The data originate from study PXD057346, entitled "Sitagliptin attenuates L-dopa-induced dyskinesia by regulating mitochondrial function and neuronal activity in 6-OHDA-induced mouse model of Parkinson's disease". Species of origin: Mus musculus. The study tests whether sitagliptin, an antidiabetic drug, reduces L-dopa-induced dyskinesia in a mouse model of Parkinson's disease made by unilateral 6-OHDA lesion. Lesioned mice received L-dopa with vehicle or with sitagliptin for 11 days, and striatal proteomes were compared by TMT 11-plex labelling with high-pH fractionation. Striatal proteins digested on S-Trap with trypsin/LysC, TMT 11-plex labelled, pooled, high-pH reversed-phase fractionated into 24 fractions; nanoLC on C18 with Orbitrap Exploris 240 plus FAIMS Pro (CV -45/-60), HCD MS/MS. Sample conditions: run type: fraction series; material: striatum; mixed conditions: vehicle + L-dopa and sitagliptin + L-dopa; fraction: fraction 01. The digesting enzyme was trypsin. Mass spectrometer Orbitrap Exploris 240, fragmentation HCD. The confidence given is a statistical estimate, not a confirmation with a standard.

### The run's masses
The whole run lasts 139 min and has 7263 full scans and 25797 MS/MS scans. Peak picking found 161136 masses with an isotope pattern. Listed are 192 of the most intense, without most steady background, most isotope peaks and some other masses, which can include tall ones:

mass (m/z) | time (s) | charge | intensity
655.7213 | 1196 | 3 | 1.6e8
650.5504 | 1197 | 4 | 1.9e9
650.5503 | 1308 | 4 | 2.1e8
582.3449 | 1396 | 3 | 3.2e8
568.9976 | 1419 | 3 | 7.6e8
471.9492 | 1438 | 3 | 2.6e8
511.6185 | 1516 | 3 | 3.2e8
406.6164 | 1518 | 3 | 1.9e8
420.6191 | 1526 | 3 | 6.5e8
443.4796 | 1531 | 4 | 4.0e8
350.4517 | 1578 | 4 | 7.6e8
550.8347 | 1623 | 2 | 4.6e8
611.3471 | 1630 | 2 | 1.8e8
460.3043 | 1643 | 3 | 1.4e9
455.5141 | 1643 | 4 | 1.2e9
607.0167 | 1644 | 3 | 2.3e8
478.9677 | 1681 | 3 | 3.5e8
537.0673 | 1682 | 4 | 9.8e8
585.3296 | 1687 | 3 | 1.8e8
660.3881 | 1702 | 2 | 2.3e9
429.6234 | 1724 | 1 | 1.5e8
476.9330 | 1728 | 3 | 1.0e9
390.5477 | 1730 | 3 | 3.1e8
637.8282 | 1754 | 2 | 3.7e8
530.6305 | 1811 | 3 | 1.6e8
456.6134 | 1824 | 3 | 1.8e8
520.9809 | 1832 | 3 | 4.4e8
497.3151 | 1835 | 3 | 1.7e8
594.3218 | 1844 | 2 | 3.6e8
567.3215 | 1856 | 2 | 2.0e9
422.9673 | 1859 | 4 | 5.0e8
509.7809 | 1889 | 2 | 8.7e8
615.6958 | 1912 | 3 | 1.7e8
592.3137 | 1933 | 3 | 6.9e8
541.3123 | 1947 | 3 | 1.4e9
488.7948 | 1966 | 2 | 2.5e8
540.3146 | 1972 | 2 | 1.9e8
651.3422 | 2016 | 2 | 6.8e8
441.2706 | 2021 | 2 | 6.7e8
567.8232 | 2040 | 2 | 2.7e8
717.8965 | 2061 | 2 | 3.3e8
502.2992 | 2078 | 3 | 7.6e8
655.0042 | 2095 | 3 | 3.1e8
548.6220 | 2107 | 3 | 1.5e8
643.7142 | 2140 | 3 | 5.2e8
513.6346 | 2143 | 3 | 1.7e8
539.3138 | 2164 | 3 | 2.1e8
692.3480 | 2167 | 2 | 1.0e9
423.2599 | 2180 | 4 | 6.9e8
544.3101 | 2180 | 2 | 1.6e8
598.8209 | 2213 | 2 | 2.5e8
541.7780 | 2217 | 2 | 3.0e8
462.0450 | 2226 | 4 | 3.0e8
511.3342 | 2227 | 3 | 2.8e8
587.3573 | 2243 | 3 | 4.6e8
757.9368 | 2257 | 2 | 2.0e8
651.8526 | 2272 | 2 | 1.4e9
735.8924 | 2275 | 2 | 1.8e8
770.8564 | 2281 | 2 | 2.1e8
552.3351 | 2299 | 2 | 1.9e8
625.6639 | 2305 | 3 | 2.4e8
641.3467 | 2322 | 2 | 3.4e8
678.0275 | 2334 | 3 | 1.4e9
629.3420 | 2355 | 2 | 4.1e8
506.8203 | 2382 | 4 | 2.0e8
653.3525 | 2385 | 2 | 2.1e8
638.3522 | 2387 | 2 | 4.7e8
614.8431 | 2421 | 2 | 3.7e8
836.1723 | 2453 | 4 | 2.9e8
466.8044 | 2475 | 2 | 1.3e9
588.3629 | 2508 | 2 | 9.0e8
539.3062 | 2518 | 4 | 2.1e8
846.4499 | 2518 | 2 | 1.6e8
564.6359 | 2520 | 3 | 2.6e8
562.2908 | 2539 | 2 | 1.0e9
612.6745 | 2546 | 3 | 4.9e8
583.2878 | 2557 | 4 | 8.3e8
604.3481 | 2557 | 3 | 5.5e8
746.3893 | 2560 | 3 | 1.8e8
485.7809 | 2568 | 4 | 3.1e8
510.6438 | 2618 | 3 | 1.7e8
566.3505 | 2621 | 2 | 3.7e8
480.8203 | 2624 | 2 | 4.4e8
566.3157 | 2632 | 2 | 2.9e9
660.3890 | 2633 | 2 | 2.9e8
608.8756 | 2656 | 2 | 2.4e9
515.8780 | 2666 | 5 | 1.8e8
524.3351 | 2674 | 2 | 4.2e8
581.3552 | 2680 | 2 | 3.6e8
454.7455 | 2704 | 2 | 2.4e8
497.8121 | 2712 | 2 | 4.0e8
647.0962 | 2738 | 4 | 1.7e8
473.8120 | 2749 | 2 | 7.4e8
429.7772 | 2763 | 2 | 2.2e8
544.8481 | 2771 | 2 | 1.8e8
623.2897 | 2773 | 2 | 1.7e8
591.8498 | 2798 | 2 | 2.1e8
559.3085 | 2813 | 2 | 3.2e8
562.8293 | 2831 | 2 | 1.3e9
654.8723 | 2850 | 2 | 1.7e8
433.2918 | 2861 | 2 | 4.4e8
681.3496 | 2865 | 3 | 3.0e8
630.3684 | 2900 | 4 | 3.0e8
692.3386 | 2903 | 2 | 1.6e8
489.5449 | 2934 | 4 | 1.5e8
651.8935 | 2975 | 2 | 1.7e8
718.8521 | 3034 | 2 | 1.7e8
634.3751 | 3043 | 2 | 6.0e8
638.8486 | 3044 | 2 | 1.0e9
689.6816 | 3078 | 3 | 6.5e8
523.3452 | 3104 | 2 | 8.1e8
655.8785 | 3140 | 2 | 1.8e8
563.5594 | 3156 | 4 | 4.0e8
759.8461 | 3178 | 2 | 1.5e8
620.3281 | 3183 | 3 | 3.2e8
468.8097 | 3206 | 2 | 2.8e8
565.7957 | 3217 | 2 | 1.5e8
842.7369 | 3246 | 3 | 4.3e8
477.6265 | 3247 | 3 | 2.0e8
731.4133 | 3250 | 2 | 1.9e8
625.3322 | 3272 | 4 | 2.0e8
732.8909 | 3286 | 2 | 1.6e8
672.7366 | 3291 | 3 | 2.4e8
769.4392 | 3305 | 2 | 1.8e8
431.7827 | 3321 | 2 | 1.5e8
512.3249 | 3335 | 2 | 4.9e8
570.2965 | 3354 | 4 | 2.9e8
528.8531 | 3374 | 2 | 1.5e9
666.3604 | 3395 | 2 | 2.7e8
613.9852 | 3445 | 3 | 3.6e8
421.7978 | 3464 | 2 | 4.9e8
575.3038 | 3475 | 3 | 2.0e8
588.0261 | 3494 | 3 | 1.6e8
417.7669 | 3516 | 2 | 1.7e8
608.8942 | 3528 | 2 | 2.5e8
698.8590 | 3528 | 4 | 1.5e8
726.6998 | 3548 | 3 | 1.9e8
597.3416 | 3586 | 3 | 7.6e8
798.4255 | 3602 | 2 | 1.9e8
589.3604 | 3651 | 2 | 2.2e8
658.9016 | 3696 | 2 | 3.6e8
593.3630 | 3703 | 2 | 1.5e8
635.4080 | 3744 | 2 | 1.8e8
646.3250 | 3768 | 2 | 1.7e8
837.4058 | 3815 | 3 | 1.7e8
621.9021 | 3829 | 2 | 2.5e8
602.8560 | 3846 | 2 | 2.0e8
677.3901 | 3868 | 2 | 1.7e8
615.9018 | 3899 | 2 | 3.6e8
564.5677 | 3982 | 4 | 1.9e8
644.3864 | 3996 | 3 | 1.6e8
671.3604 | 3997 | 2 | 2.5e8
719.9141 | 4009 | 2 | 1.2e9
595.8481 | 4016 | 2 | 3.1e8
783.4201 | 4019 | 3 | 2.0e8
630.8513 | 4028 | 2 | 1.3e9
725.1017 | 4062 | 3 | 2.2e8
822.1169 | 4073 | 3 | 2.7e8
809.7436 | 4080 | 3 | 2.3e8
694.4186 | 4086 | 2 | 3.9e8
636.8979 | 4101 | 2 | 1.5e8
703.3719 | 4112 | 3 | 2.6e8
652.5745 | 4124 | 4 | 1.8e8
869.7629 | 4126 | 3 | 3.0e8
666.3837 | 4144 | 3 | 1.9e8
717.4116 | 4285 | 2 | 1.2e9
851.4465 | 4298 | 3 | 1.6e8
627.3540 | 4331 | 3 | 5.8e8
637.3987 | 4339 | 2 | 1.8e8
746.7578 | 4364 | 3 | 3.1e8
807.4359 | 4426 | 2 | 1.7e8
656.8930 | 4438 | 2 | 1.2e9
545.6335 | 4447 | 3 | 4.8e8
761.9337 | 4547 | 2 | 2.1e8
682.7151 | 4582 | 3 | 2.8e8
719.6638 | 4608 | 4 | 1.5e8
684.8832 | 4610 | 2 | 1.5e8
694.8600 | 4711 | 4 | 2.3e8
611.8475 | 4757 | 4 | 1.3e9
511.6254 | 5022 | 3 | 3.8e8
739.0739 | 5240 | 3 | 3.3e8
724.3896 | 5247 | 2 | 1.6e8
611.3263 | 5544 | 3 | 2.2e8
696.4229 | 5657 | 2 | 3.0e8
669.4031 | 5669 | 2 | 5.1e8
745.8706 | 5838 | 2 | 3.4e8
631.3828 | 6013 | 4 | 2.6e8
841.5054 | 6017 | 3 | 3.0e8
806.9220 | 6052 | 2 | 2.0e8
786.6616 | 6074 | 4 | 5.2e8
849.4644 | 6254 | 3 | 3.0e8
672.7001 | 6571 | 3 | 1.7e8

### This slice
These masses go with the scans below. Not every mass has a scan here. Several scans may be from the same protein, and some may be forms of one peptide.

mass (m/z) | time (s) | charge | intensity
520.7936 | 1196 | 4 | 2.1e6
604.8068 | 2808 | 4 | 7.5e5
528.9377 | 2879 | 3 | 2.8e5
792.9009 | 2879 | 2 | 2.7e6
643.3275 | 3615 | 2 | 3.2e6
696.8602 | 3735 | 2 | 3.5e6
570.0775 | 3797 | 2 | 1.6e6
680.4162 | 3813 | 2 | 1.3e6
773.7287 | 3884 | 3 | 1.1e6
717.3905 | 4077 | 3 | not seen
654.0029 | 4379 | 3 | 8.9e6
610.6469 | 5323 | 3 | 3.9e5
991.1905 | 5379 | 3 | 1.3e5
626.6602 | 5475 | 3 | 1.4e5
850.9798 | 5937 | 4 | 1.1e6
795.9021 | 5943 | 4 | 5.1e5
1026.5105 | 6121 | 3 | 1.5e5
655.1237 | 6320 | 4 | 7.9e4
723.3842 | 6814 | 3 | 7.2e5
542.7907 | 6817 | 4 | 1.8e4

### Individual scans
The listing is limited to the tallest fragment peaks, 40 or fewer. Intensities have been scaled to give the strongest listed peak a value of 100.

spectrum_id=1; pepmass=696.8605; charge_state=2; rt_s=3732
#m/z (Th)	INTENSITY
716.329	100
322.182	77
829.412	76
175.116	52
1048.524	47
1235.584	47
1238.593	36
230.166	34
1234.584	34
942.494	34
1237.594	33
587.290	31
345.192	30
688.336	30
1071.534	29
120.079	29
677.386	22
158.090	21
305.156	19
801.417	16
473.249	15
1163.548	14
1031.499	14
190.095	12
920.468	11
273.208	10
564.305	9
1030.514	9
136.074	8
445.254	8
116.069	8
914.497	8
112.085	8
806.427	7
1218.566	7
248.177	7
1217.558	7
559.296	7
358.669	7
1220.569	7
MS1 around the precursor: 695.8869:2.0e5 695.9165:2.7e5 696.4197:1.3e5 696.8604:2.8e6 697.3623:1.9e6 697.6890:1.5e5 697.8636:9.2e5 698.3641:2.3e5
Top hit: (tmt)-DQNELLEFR
Confidence: 99%
Not ruled out: none found
Protein: Janus kinase and microtubule interacting protein 2 (Jakmip2, D3YXK0) (or a close relative)
What each peak is:
| m/z | ion |
|---|---|
| 716.33 | b4 |
| 322.18 | y2 |
| 829.41 | b5 |
| 175.12 | y1 |
| 1048.52 | y8 |
| 230.17 | cleaved tag |
| 942.49 | b6 |
| 587.29 | b3 |
| 345.19 | b1 |
| 688.34 | a4 |
| 1071.53 | b7 |
| 120.08 | imm(F) |
| 677.39 | y5 |
| 158.09 | y1-NH3 |
| 305.16 | y2-NH3 |
| 801.42 | a5 |
| 473.25 | b2 |
| 1031.50 | y8-NH3 |
| 920.47 | y7 |
| 564.31 | y4 |
| 1030.51 | y8-H2O |
| 445.25 | a2 |
| 914.50 | a6 |
| 112.09 | imm(R-NH3) |
| 806.43 | y6 |
| 559.30 | a3 |

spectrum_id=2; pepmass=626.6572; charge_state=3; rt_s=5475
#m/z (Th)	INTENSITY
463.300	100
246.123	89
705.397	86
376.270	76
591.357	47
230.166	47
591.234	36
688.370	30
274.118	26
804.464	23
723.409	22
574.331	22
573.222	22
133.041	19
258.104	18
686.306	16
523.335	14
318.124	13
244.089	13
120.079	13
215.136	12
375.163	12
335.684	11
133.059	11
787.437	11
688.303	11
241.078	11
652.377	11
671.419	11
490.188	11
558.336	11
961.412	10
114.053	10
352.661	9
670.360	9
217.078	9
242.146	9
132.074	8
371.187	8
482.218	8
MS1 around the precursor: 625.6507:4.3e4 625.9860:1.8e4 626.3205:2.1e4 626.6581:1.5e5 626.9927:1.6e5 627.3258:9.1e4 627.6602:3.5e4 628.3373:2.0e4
Top hit: C(cam)ITDTLQELVNQSK(tmt)
Confidence: 99%
Not ruled out: none found
Protein: Nuclear pore complex protein Nup155 (Nup155, Q99P88)
What each peak is:
| m/z | ion |
|---|---|
| 463.30 | y2 |
| 246.12 | a2 |
| 705.40 | y4 |
| 376.27 | y1 |
| 591.36 | y3 |
| 230.17 | cleaved tag |
| 591.23 | b5 |
| 688.37 | y4-NH3 |
| 274.12 | b2 |
| 804.46 | y5 |
| 574.33 | y3-NH3 |
| 573.22 | b5-H2O |
| 133.04 | a1 |
| 258.10 | int QE |
| 686.31 | b6-H2O |
| 318.12 | int TDT |
| 215.14 | int IT |
| 375.16 | b3 |
| 787.44 | y5-NH3 |
| 490.19 | b4 |
| 961.41 | b8 |
| 217.08 | int TD |
| 242.15 | int LQ |
| 371.19 | int LQE |

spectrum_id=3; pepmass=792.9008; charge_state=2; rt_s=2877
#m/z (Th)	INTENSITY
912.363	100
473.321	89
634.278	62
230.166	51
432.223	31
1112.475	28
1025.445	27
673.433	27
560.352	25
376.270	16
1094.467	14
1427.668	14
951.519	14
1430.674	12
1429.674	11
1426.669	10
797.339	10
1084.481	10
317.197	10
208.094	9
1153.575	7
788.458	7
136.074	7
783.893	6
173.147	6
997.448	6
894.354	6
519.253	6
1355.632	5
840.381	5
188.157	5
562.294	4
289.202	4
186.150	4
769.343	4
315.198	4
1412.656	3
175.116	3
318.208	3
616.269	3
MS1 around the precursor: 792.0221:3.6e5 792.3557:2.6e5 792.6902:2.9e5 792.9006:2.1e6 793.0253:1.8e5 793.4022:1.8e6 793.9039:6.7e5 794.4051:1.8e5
Top hit: (tmt)-SDSDYDLSPK(tmt)
Confidence: 99%
Not ruled out: none found
Protein: Phosphodiesterase (Pde4b, B1AWC9)
What each peak is:
| m/z | ion |
|---|---|
| 912.36 | b6 |
| 473.32 | y2 |
| 634.28 | b4 |
| 230.17 | cleaved tag |
| 432.22 | b2 |
| 1112.48 | b8 |
| 1025.45 | b7 |
| 673.43 | y4 |
| 560.35 | y3 |
| 376.27 | y1 |
| 1094.47 | b8-H2O |
| 951.52 | y6 |
| 797.34 | b5 |
| 1084.48 | a8 |
| 317.20 | b1 |
| 1153.58 | y8 |
| 788.46 | y5 |
| 136.07 | imm(Y) |
| 783.89 | precursor-H2O^2+ |
| 997.45 | a7 |
| 894.35 | b6-H2O |
| 519.25 | b3 |
| 289.20 | a1 |
| 769.34 | a5 |
| 616.27 | b4-H2O |

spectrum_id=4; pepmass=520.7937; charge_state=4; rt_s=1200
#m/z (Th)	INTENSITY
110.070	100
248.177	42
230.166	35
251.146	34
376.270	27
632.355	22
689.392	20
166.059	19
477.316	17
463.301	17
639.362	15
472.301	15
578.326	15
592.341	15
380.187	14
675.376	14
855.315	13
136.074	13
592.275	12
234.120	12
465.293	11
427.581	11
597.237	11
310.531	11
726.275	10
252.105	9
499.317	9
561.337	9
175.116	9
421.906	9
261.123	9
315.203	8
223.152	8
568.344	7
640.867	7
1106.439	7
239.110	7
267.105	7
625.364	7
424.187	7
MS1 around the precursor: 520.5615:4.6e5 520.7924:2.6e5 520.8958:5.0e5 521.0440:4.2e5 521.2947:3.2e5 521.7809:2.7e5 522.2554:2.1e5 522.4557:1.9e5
Top hit: (tmt)-RK(tmt)ADGYNQPDTK(tmt)
Confidence: 99%
Not ruled out: none found
Protein: Heterogeneous nuclear ribonucleoprotein Q (Syncrip, Q7TMK9)
What each peak is:
| m/z | ion |
|---|---|
| 230.17 | cleaved tag |
| 376.27 | y1 |
| 632.36 | b7^2+ |
| 689.39 | y4 |
| 477.32 | y2 |
| 592.34 | y3 |
| 136.07 | imm(Y) |
| 465.29 | b4^2+ |
| 310.53 | b4^3+ |
| 421.91 | b7^3+ |

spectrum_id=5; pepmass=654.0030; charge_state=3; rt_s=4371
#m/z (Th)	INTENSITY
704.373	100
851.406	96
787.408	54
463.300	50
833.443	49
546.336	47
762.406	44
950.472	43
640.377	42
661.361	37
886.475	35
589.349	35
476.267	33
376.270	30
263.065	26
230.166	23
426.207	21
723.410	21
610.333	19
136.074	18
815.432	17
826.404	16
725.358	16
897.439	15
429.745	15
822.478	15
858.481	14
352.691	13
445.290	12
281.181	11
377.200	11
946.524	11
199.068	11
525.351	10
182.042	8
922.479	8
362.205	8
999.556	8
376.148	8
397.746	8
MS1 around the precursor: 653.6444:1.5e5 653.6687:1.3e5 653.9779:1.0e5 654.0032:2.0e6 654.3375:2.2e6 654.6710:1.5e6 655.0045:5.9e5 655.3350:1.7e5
Top hit: (tmt)-M(diox)VIDMVLATDM(ox)SK(tmt)
Confidence: 65%
Not ruled out: (tmt)-MVIDM(diox)VLATDM(ox)SK(tmt) - 25%
Positional isomers that this scan does not fully resolve.
Protein: Phosphodiesterase (Pde4b, B1AWC9) (or a close relative)
What each peak is under the best match:
| m/z | ion |
|---|---|
| 851.41 | b5 |
| 463.30 | y2 |
| 833.44 | y6-CH4SO |
| 546.34 | y3-CH4SO |
| 762.41 | y5-CH4SO |
| 950.47 | b6 |
| 661.36 | y4-CH4SO |
| 376.27 | y1 |
| 230.17 | cleaved tag |
| 610.33 | y3 |
| 826.40 | y5 |
| 725.36 | y4 |
| 897.44 | y6 |
| 445.29 | y2-H2O |
| 946.52 | y7-CH4SO |
| 922.48 | a6 |

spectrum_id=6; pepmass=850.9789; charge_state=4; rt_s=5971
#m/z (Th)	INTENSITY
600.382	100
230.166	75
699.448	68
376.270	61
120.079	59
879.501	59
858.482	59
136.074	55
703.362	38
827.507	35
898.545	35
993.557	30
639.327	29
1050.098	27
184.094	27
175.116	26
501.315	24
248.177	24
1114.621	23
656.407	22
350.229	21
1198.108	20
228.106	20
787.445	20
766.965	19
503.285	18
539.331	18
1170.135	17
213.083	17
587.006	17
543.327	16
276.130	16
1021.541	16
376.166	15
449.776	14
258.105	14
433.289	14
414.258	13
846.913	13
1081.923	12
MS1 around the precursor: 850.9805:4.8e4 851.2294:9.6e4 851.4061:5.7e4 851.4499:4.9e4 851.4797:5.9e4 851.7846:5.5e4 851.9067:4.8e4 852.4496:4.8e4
Top hit: (tmt)-GLTVVQAFQELVEPK(tmt)K(tmt)QDAESLQR
Confidence: 99%
Not ruled out: none found
Protein: Farnesyl pyrophosphate synthase (Fdps, Q920E5)
What each peak is:
| m/z | ion |
|---|---|
| 600.38 | b4 |
| 230.17 | cleaved tag |
| 699.45 | b5 |
| 120.08 | imm(F) |
| 879.50 | y11^2+ |
| 703.36 | y6 |
| 827.51 | b6 |
| 898.55 | b7 |
| 993.56 | y13^2+ |
| 1050.10 | y14^2+ |
| 175.12 | y1 |
| 501.32 | b3 |
| 1114.62 | y15^2+ |
| 503.29 | y4 |
| 1170.14 | y16-NH3^2+ |
| 276.13 | int FQ |
| 258.11 | int QE |

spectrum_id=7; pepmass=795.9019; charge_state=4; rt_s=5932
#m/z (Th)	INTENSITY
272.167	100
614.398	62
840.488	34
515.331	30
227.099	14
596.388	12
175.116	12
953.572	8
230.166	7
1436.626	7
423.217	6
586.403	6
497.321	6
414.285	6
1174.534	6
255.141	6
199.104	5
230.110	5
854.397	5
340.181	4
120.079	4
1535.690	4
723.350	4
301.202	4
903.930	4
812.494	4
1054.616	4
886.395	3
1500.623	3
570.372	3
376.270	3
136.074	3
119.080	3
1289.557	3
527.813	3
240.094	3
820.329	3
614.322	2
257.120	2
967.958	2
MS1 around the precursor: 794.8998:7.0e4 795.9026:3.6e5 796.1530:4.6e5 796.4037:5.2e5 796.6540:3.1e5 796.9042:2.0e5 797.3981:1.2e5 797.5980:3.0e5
Top hit: (tmt)-ALTVPELTQQVFDAK(tmt)NM(ox)MAAC(cam)DPR
Confidence: 85%
Not ruled out: (tmt)-ALTVPELTQQVFDAK(tmt)NMM(ox)AAC(cam)DPR - 5%
Positional isomers that this scan does not fully resolve.
Protein: Tubulin beta-5 chain (Tubb5, P99024)
What each peak is under the best match:
| m/z | ion |
|---|---|
| 272.17 | y2 |
| 614.40 | b4 |
| 840.49 | b6 |
| 515.33 | b3 |
| 227.10 | int PE |
| 596.39 | b4-H2O |
| 175.12 | y1 |
| 953.57 | b7 |
| 230.17 | cleaved tag |
| 586.40 | a4 |
| 497.32 | b3-H2O |
| 414.29 | b2 |
| 255.14 | y2-NH3 |
| 199.10 | int PE-CO |
| 230.11 | int TQ |
| 854.40 | y13-CH4SO^2+ |
| 340.18 | int PEL |
| 120.08 | imm(F) |
| 301.20 | b1 |
| 812.49 | a6 |
| 1054.62 | b8 |
| 886.40 | y13^2+ |
| 820.33 | y7 |
| 257.12 | int QQ |

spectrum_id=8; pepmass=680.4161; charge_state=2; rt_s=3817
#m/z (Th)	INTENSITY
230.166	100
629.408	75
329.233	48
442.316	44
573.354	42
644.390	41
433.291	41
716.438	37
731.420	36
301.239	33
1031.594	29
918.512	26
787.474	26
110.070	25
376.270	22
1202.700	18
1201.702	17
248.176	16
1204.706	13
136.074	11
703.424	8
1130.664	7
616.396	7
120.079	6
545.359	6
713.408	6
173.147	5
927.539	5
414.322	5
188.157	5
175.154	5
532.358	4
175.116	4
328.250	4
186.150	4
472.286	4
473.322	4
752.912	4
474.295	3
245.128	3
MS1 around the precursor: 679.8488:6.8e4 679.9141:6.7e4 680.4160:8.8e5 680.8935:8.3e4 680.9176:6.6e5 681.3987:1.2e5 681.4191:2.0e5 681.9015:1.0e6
Top hit: (tmt)-VLMASPVGK(tmt)
Confidence: 99%
Not ruled out: none found
Protein: Importin-4 (Ipo4, Q8VI75)
What each peak is:
| m/z | ion |
|---|---|
| 230.17 | cleaved tag |
| 629.41 | y4 |
| 329.23 | b1 |
| 442.32 | b2 |
| 573.35 | b3 |
| 644.39 | b4 |
| 433.29 | y2 |
| 716.44 | y5 |
| 731.42 | b5 |
| 301.24 | a1 |
| 1031.59 | y8 |
| 918.51 | y7 |
| 787.47 | y6 |
| 376.27 | y1 |
| 703.42 | a5 |
| 616.40 | a4 |
| 545.36 | a3 |
| 713.41 | b5-H2O |
| 927.54 | b7 |
| 414.32 | a2 |
| 532.36 | y3 |
| 245.13 | int LM |

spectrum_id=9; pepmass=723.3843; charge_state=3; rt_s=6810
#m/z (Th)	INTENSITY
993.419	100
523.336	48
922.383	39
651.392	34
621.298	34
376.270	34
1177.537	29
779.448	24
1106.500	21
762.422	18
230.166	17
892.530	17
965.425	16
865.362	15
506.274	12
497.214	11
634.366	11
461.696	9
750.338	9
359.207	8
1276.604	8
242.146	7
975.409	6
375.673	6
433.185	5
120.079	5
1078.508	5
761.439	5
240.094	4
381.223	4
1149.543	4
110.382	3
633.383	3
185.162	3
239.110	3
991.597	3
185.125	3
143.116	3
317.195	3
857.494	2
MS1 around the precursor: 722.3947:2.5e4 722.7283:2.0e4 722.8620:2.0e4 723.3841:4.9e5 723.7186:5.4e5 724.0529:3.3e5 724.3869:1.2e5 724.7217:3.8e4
Top hit: (tmt)-EFN(deam)EDGALAVLQQFK(tmt)
Confidence: 99%
Not ruled out: none found
Protein: Heterogeneous nuclear ribonucleoprotein Q (Syncrip, Q7TMK9)
What each peak is:
| m/z | ion |
|---|---|
| 993.42 | b7 |
| 523.34 | y2 |
| 922.38 | b6 |
| 651.39 | y3 |
| 621.30 | b3 |
| 376.27 | y1 |
| 1177.54 | b9 |
| 779.45 | y4 |
| 1106.50 | b8 |
| 762.42 | y4-NH3 |
| 230.17 | cleaved tag |
| 892.53 | y5 |
| 965.43 | a7 |
| 865.36 | b5 |
| 506.27 | b2 |
| 634.37 | y3-NH3 |
| 750.34 | b4 |
| 359.21 | b1 |
| 1276.60 | b10 |
| 242.15 | int LQ |
| 975.41 | b7-H2O |
| 120.08 | imm(F) |
| 1078.51 | a8 |
| 761.44 | y4-H2O |
| 1149.54 | a9 |
| 633.38 | y3-H2O |
| 991.60 | y6 |
| 185.13 | int AL |

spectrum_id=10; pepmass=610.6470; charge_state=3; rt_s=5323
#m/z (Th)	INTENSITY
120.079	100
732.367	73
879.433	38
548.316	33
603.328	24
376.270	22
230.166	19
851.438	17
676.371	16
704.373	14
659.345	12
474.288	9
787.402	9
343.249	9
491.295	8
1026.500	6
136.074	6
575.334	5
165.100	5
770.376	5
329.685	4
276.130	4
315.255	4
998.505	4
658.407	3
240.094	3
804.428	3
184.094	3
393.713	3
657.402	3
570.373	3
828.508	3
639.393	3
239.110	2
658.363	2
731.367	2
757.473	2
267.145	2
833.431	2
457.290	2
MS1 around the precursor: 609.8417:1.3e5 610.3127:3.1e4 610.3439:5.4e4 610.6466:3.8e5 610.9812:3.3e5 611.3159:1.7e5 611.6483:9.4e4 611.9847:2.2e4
Top hit: (tmt)-IMEEFFQQGDK(tmt)
Confidence: 99%
Not ruled out: none found
Protein: Phosphodiesterase (Pde4b, B1AWC9)
What each peak is:
| m/z | ion |
|---|---|
| 120.08 | imm(F) |
| 732.37 | b4 |
| 879.43 | b5 |
| 548.32 | y3 |
| 603.33 | b3 |
| 376.27 | y1 |
| 230.17 | cleaved tag |
| 851.44 | a5 |
| 676.37 | y4 |
| 704.37 | a4 |
| 659.35 | y4-NH3 |
| 474.29 | b2 |
| 787.40 | y5-NH3 |
| 343.25 | b1 |
| 491.30 | y2 |
| 1026.50 | b6 |
| 575.33 | a3 |
| 329.69 | y4-H2O^2+ |
| 276.13 | int FQ |
| 315.26 | a1 |
| 998.51 | a6 |
| 804.43 | y5 |
| 393.71 | y5-H2O^2+ |
| 658.36 | y4-H2O |

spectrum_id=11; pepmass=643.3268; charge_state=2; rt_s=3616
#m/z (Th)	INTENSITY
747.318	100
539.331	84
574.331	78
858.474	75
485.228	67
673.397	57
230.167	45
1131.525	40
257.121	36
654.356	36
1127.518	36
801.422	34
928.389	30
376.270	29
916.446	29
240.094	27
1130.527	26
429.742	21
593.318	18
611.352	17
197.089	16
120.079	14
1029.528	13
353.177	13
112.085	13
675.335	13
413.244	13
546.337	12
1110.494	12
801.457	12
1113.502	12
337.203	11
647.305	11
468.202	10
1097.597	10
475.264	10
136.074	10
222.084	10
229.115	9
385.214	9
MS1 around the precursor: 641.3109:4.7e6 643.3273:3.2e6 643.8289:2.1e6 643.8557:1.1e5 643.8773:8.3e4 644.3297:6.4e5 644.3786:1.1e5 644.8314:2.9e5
Top hit: not identified

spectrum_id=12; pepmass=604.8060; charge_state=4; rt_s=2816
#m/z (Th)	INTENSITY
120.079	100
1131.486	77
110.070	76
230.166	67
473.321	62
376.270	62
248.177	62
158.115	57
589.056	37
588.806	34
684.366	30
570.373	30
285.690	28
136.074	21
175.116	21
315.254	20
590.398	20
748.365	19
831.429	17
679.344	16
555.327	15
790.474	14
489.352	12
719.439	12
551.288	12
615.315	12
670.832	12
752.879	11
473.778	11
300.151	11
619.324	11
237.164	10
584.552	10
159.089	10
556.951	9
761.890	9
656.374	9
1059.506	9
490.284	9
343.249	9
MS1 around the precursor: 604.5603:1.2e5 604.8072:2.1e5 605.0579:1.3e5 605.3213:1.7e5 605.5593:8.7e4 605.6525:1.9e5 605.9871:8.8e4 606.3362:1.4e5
Top hit: (tmt)-IM(ox)EEFFQQGDK(tmt)ERER
Confidence: 90%
Not ruled out: none found
Protein: Phosphodiesterase (Pde4b, B1AWC9)
What each peak is:
| m/z | ion |
|---|---|
| 120.08 | imm(F) |
| 230.17 | cleaved tag |
| 589.06 | precursor-CH4SO^4+ isotope |
| 588.81 | precursor-CH4SO^4+ |
| 684.37 | b4-CH4SO |
| 175.12 | y1 |
| 315.25 | a1 |
| 748.37 | b4 |
| 831.43 | b5-CH4SO |
| 679.34 | y9-NH3^2+ |
| 555.33 | b3-CH4SO |
| 551.29 | y7-NH3^2+ |
| 615.32 | y8-NH3^2+ |
| 752.88 | y10-NH3^2+ |
| 473.78 | y5^2+ |
| 619.32 | b3 |
| 556.95 | y11^3+ |
| 490.28 | b2 |
| 343.25 | b1 |

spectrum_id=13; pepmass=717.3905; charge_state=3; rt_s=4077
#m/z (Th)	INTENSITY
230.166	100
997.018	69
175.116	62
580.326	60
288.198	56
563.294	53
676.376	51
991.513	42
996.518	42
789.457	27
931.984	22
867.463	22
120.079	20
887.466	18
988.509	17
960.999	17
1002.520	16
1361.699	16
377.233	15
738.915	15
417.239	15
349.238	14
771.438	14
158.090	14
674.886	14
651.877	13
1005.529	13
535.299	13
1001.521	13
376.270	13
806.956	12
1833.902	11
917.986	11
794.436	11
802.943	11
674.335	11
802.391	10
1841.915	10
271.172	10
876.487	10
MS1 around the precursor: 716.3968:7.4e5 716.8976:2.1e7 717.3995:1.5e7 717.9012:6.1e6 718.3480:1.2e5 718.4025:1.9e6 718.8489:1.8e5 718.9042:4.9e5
Top hit: (tmt)-FGELLSDK(tmt)QQEELR
Confidence: 99%
Not ruled out: none found
Protein: Janus kinase and microtubule interacting protein 2 (Jakmip2, D3YXK0)
What each peak is:
| m/z | ion |
|---|---|
| 230.17 | cleaved tag |
| 175.12 | y1 |
| 580.33 | y7^2+ |
| 288.20 | y2 |
| 563.29 | b3 |
| 676.38 | b4 |
| 991.51 | b7 |
| 789.46 | b5 |
| 931.98 | b12^2+ |
| 867.46 | b11^2+ |
| 120.08 | imm(F) |
| 887.47 | y13^2+ |
| 1361.70 | y9 |
| 377.23 | b1 |
| 738.92 | b9^2+ |
| 417.24 | y3 |
| 349.24 | a1 |
| 158.09 | y1-NH3 |
| 674.89 | b8^2+ |
| 535.30 | a3 |
| 794.44 | y11^2+ |
| 802.94 | b10^2+ |
| 674.34 | y5 |
| 802.39 | y6 |
| 271.17 | y2-NH3 |
| 876.49 | b6 |

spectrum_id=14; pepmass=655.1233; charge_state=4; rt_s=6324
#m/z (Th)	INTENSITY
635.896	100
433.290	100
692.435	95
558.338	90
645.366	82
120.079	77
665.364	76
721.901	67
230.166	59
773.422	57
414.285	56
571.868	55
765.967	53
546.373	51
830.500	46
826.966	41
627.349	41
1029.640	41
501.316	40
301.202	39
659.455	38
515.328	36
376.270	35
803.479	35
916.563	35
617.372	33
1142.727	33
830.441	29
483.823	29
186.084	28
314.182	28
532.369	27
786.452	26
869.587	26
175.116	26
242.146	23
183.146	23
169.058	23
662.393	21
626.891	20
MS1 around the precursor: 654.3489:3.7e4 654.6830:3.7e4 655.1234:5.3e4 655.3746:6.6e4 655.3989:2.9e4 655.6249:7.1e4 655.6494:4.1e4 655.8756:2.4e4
Top hit: (tmt)-ALSGSQGQEFIQLLLAAEK(tmt)R
Confidence: 99%
Not ruled out: none found
Protein: NACHT domain- and WD repeat-containing protein 1 (Nwd1, A6H603)
What each peak is:
| m/z | ion |
|---|---|
| 635.90 | y9^2+ |
| 692.44 | y10^2+ |
| 558.34 | b4 |
| 645.37 | b5 |
| 120.08 | imm(F) |
| 230.17 | cleaved tag |
| 773.42 | b6 |
| 414.29 | b2 |
| 571.87 | y8^2+ |
| 765.97 | y11^2+ |
| 1029.64 | y7 |
| 501.32 | b3 |
| 301.20 | b1 |
| 515.33 | y7^2+ |
| 803.48 | y5 |
| 916.56 | y6 |
| 617.37 | a5 |
| 1142.73 | y8 |
| 830.44 | b7 |
| 186.08 | int QG |
| 532.37 | y2 |
| 786.45 | y5-NH3 |
| 175.12 | y1 |
| 242.15 | int IQ |
| 626.89 | y9-H2O^2+ |

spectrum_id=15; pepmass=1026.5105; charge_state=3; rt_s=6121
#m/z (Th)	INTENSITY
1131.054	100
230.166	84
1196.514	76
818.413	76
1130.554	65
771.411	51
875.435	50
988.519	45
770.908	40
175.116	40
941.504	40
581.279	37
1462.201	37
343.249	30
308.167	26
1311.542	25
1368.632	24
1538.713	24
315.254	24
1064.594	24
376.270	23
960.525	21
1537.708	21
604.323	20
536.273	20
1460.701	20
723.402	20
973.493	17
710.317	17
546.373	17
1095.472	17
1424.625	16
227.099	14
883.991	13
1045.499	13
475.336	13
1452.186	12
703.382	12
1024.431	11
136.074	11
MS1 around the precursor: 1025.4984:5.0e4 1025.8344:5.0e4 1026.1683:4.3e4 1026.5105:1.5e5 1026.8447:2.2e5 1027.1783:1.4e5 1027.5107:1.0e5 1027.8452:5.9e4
Top hit: (tmt)-IC(cam)TVDGIPARLDILDTAGQEEFGAMR
Confidence: 99%
Not ruled out: none found
Protein: Ras-related protein R-Ras (Rras, P10833)
What each peak is:
| m/z | ion |
|---|---|
| 1131.05 | y21^2+ isotope |
| 230.17 | cleaved tag |
| 1196.51 | y11 |
| 818.41 | b5 |
| 1130.55 | y21^2+ |
| 771.41 | b12^2+ isotope |
| 875.44 | b6 |
| 988.52 | b7 |
| 770.91 | b12^2+ |
| 175.12 | y1 |
| 941.50 | b15^2+ |
| 581.28 | y5 |
| 343.25 | b1 |
| 1311.54 | y12 |
| 1538.71 | y14 isotope |
| 315.25 | a1 |
| 960.53 | a7 |
| 1537.71 | y14 |
| 604.32 | b3 |
| 710.32 | y6 |
| 1095.47 | y10 |
| 1424.63 | y13 |
| 883.99 | b14^2+ |
| 1045.50 | y19^2+ |
| 1024.43 | y9 |

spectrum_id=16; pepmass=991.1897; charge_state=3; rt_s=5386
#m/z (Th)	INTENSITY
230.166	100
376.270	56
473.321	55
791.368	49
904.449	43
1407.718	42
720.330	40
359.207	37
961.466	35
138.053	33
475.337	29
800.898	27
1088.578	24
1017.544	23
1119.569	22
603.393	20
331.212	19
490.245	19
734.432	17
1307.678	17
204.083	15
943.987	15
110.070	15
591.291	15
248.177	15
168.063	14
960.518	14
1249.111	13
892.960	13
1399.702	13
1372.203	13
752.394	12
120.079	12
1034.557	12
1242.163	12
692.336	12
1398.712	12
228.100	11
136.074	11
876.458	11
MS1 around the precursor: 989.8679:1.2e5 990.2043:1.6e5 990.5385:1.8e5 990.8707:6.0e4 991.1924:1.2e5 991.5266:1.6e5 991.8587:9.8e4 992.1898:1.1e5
Top hit: (tmt)-EMTEALGPGTIRDLAVAGPEMQVK(tmt)
Confidence: 99%
Not ruled out: none found
Protein: Major vault protein (Mvp, Q9EQK5)
What each peak is:
| m/z | ion |
|---|---|
| 230.17 | cleaved tag |
| 376.27 | y1 |
| 791.37 | b5 |
| 904.45 | b6 |
| 720.33 | b4 |
| 359.21 | b1 |
| 961.47 | b7 |
| 475.34 | y2 |
| 800.90 | b13^2+ |
| 1088.58 | y8 |
| 1017.54 | y7 |
| 1119.57 | b20^2+ |
| 603.39 | y3 |
| 331.21 | a1 |
| 490.25 | b2 |
| 734.43 | y4 |
| 591.29 | b3 |
| 960.52 | y6 |
| 1249.11 | b22^2+ |
| 892.96 | b15^2+ |
| 1034.56 | y18^2+ |
| 692.34 | a4 |
| 876.46 | a6 |

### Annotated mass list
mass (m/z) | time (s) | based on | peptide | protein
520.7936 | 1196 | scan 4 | (tmt)-RK(tmt)ADGYNQPDTK(tmt) | Syncrip
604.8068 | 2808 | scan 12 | (tmt)-IM(ox)EEFFQQGDK(tmt)ERER | Pde4b
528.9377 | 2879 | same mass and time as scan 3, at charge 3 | (tmt)-SDSDYDLSPK(tmt) | Pde4b
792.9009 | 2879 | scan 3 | (tmt)-SDSDYDLSPK(tmt) | Pde4b
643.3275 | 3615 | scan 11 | no label | -
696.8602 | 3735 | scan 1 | (tmt)-DQNELLEFR | Jakmip2 (or a close relative)
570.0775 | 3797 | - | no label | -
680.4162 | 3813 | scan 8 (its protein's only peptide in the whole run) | (tmt)-VLMASPVGK(tmt) | Ipo4 (rests on one peptide)
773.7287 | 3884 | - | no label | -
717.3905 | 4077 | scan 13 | (tmt)-FGELLSDK(tmt)QQEELR | Jakmip2
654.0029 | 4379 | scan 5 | (tmt)-M(diox)VIDMVLATDM(ox)SK(tmt) (site uncertain) | Pde4b (or a close relative)
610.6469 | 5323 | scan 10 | (tmt)-IMEEFFQQGDK(tmt) | Pde4b
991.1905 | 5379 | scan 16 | (tmt)-EMTEALGPGTIRDLAVAGPEMQVK(tmt) | Mvp
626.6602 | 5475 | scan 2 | C(cam)ITDTLQELVNQSK(tmt) | Nup155
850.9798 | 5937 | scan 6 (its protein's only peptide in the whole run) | (tmt)-GLTVVQAFQELVEPK(tmt)K(tmt)QDAESLQR | Fdps (rests on one peptide)
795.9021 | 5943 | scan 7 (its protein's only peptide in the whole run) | (tmt)-ALTVPELTQQVFDAK(tmt)NM(ox)MAAC(cam)DPR (site uncertain) | Tubb5 (rests on one peptide)
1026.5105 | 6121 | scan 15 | (tmt)-IC(cam)TVDGIPARLDILDTAGQEEFGAMR | Rras
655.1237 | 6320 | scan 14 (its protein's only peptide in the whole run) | (tmt)-ALSGSQGQEFIQLLLAAEK(tmt)R | Nwd1 (rests on one peptide)
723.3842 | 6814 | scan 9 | (tmt)-EFN(deam)EDGALAVLQQFK(tmt) | Syncrip
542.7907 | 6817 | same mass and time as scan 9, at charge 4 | (tmt)-EFN(deam)EDGALAVLQQFK(tmt) | Syncrip

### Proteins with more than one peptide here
- Scans 1 and 13: 2 peptides of Janus kinase and microtubule interacting protein 2 (Jakmip2, D3YXK0). These scans cover residues 579-587 and 735-748 of its 820 residues. 1 of the peptides could also come from a close relative.
- Scans 3, 5, 10 and 12: 4 peptides of Phosphodiesterase (Pde4b, B1AWC9). These scans cover residues 138-147, 509-521 and 582-596 of its 736 residues. 1 of the peptides could also come from a close relative.
- Scans 4 and 9: 2 peptides of Heterogeneous nuclear ribonucleoprotein Q (Syncrip, Q7TMK9). These scans cover residues 67-81 and 565-576 of its 623 residues.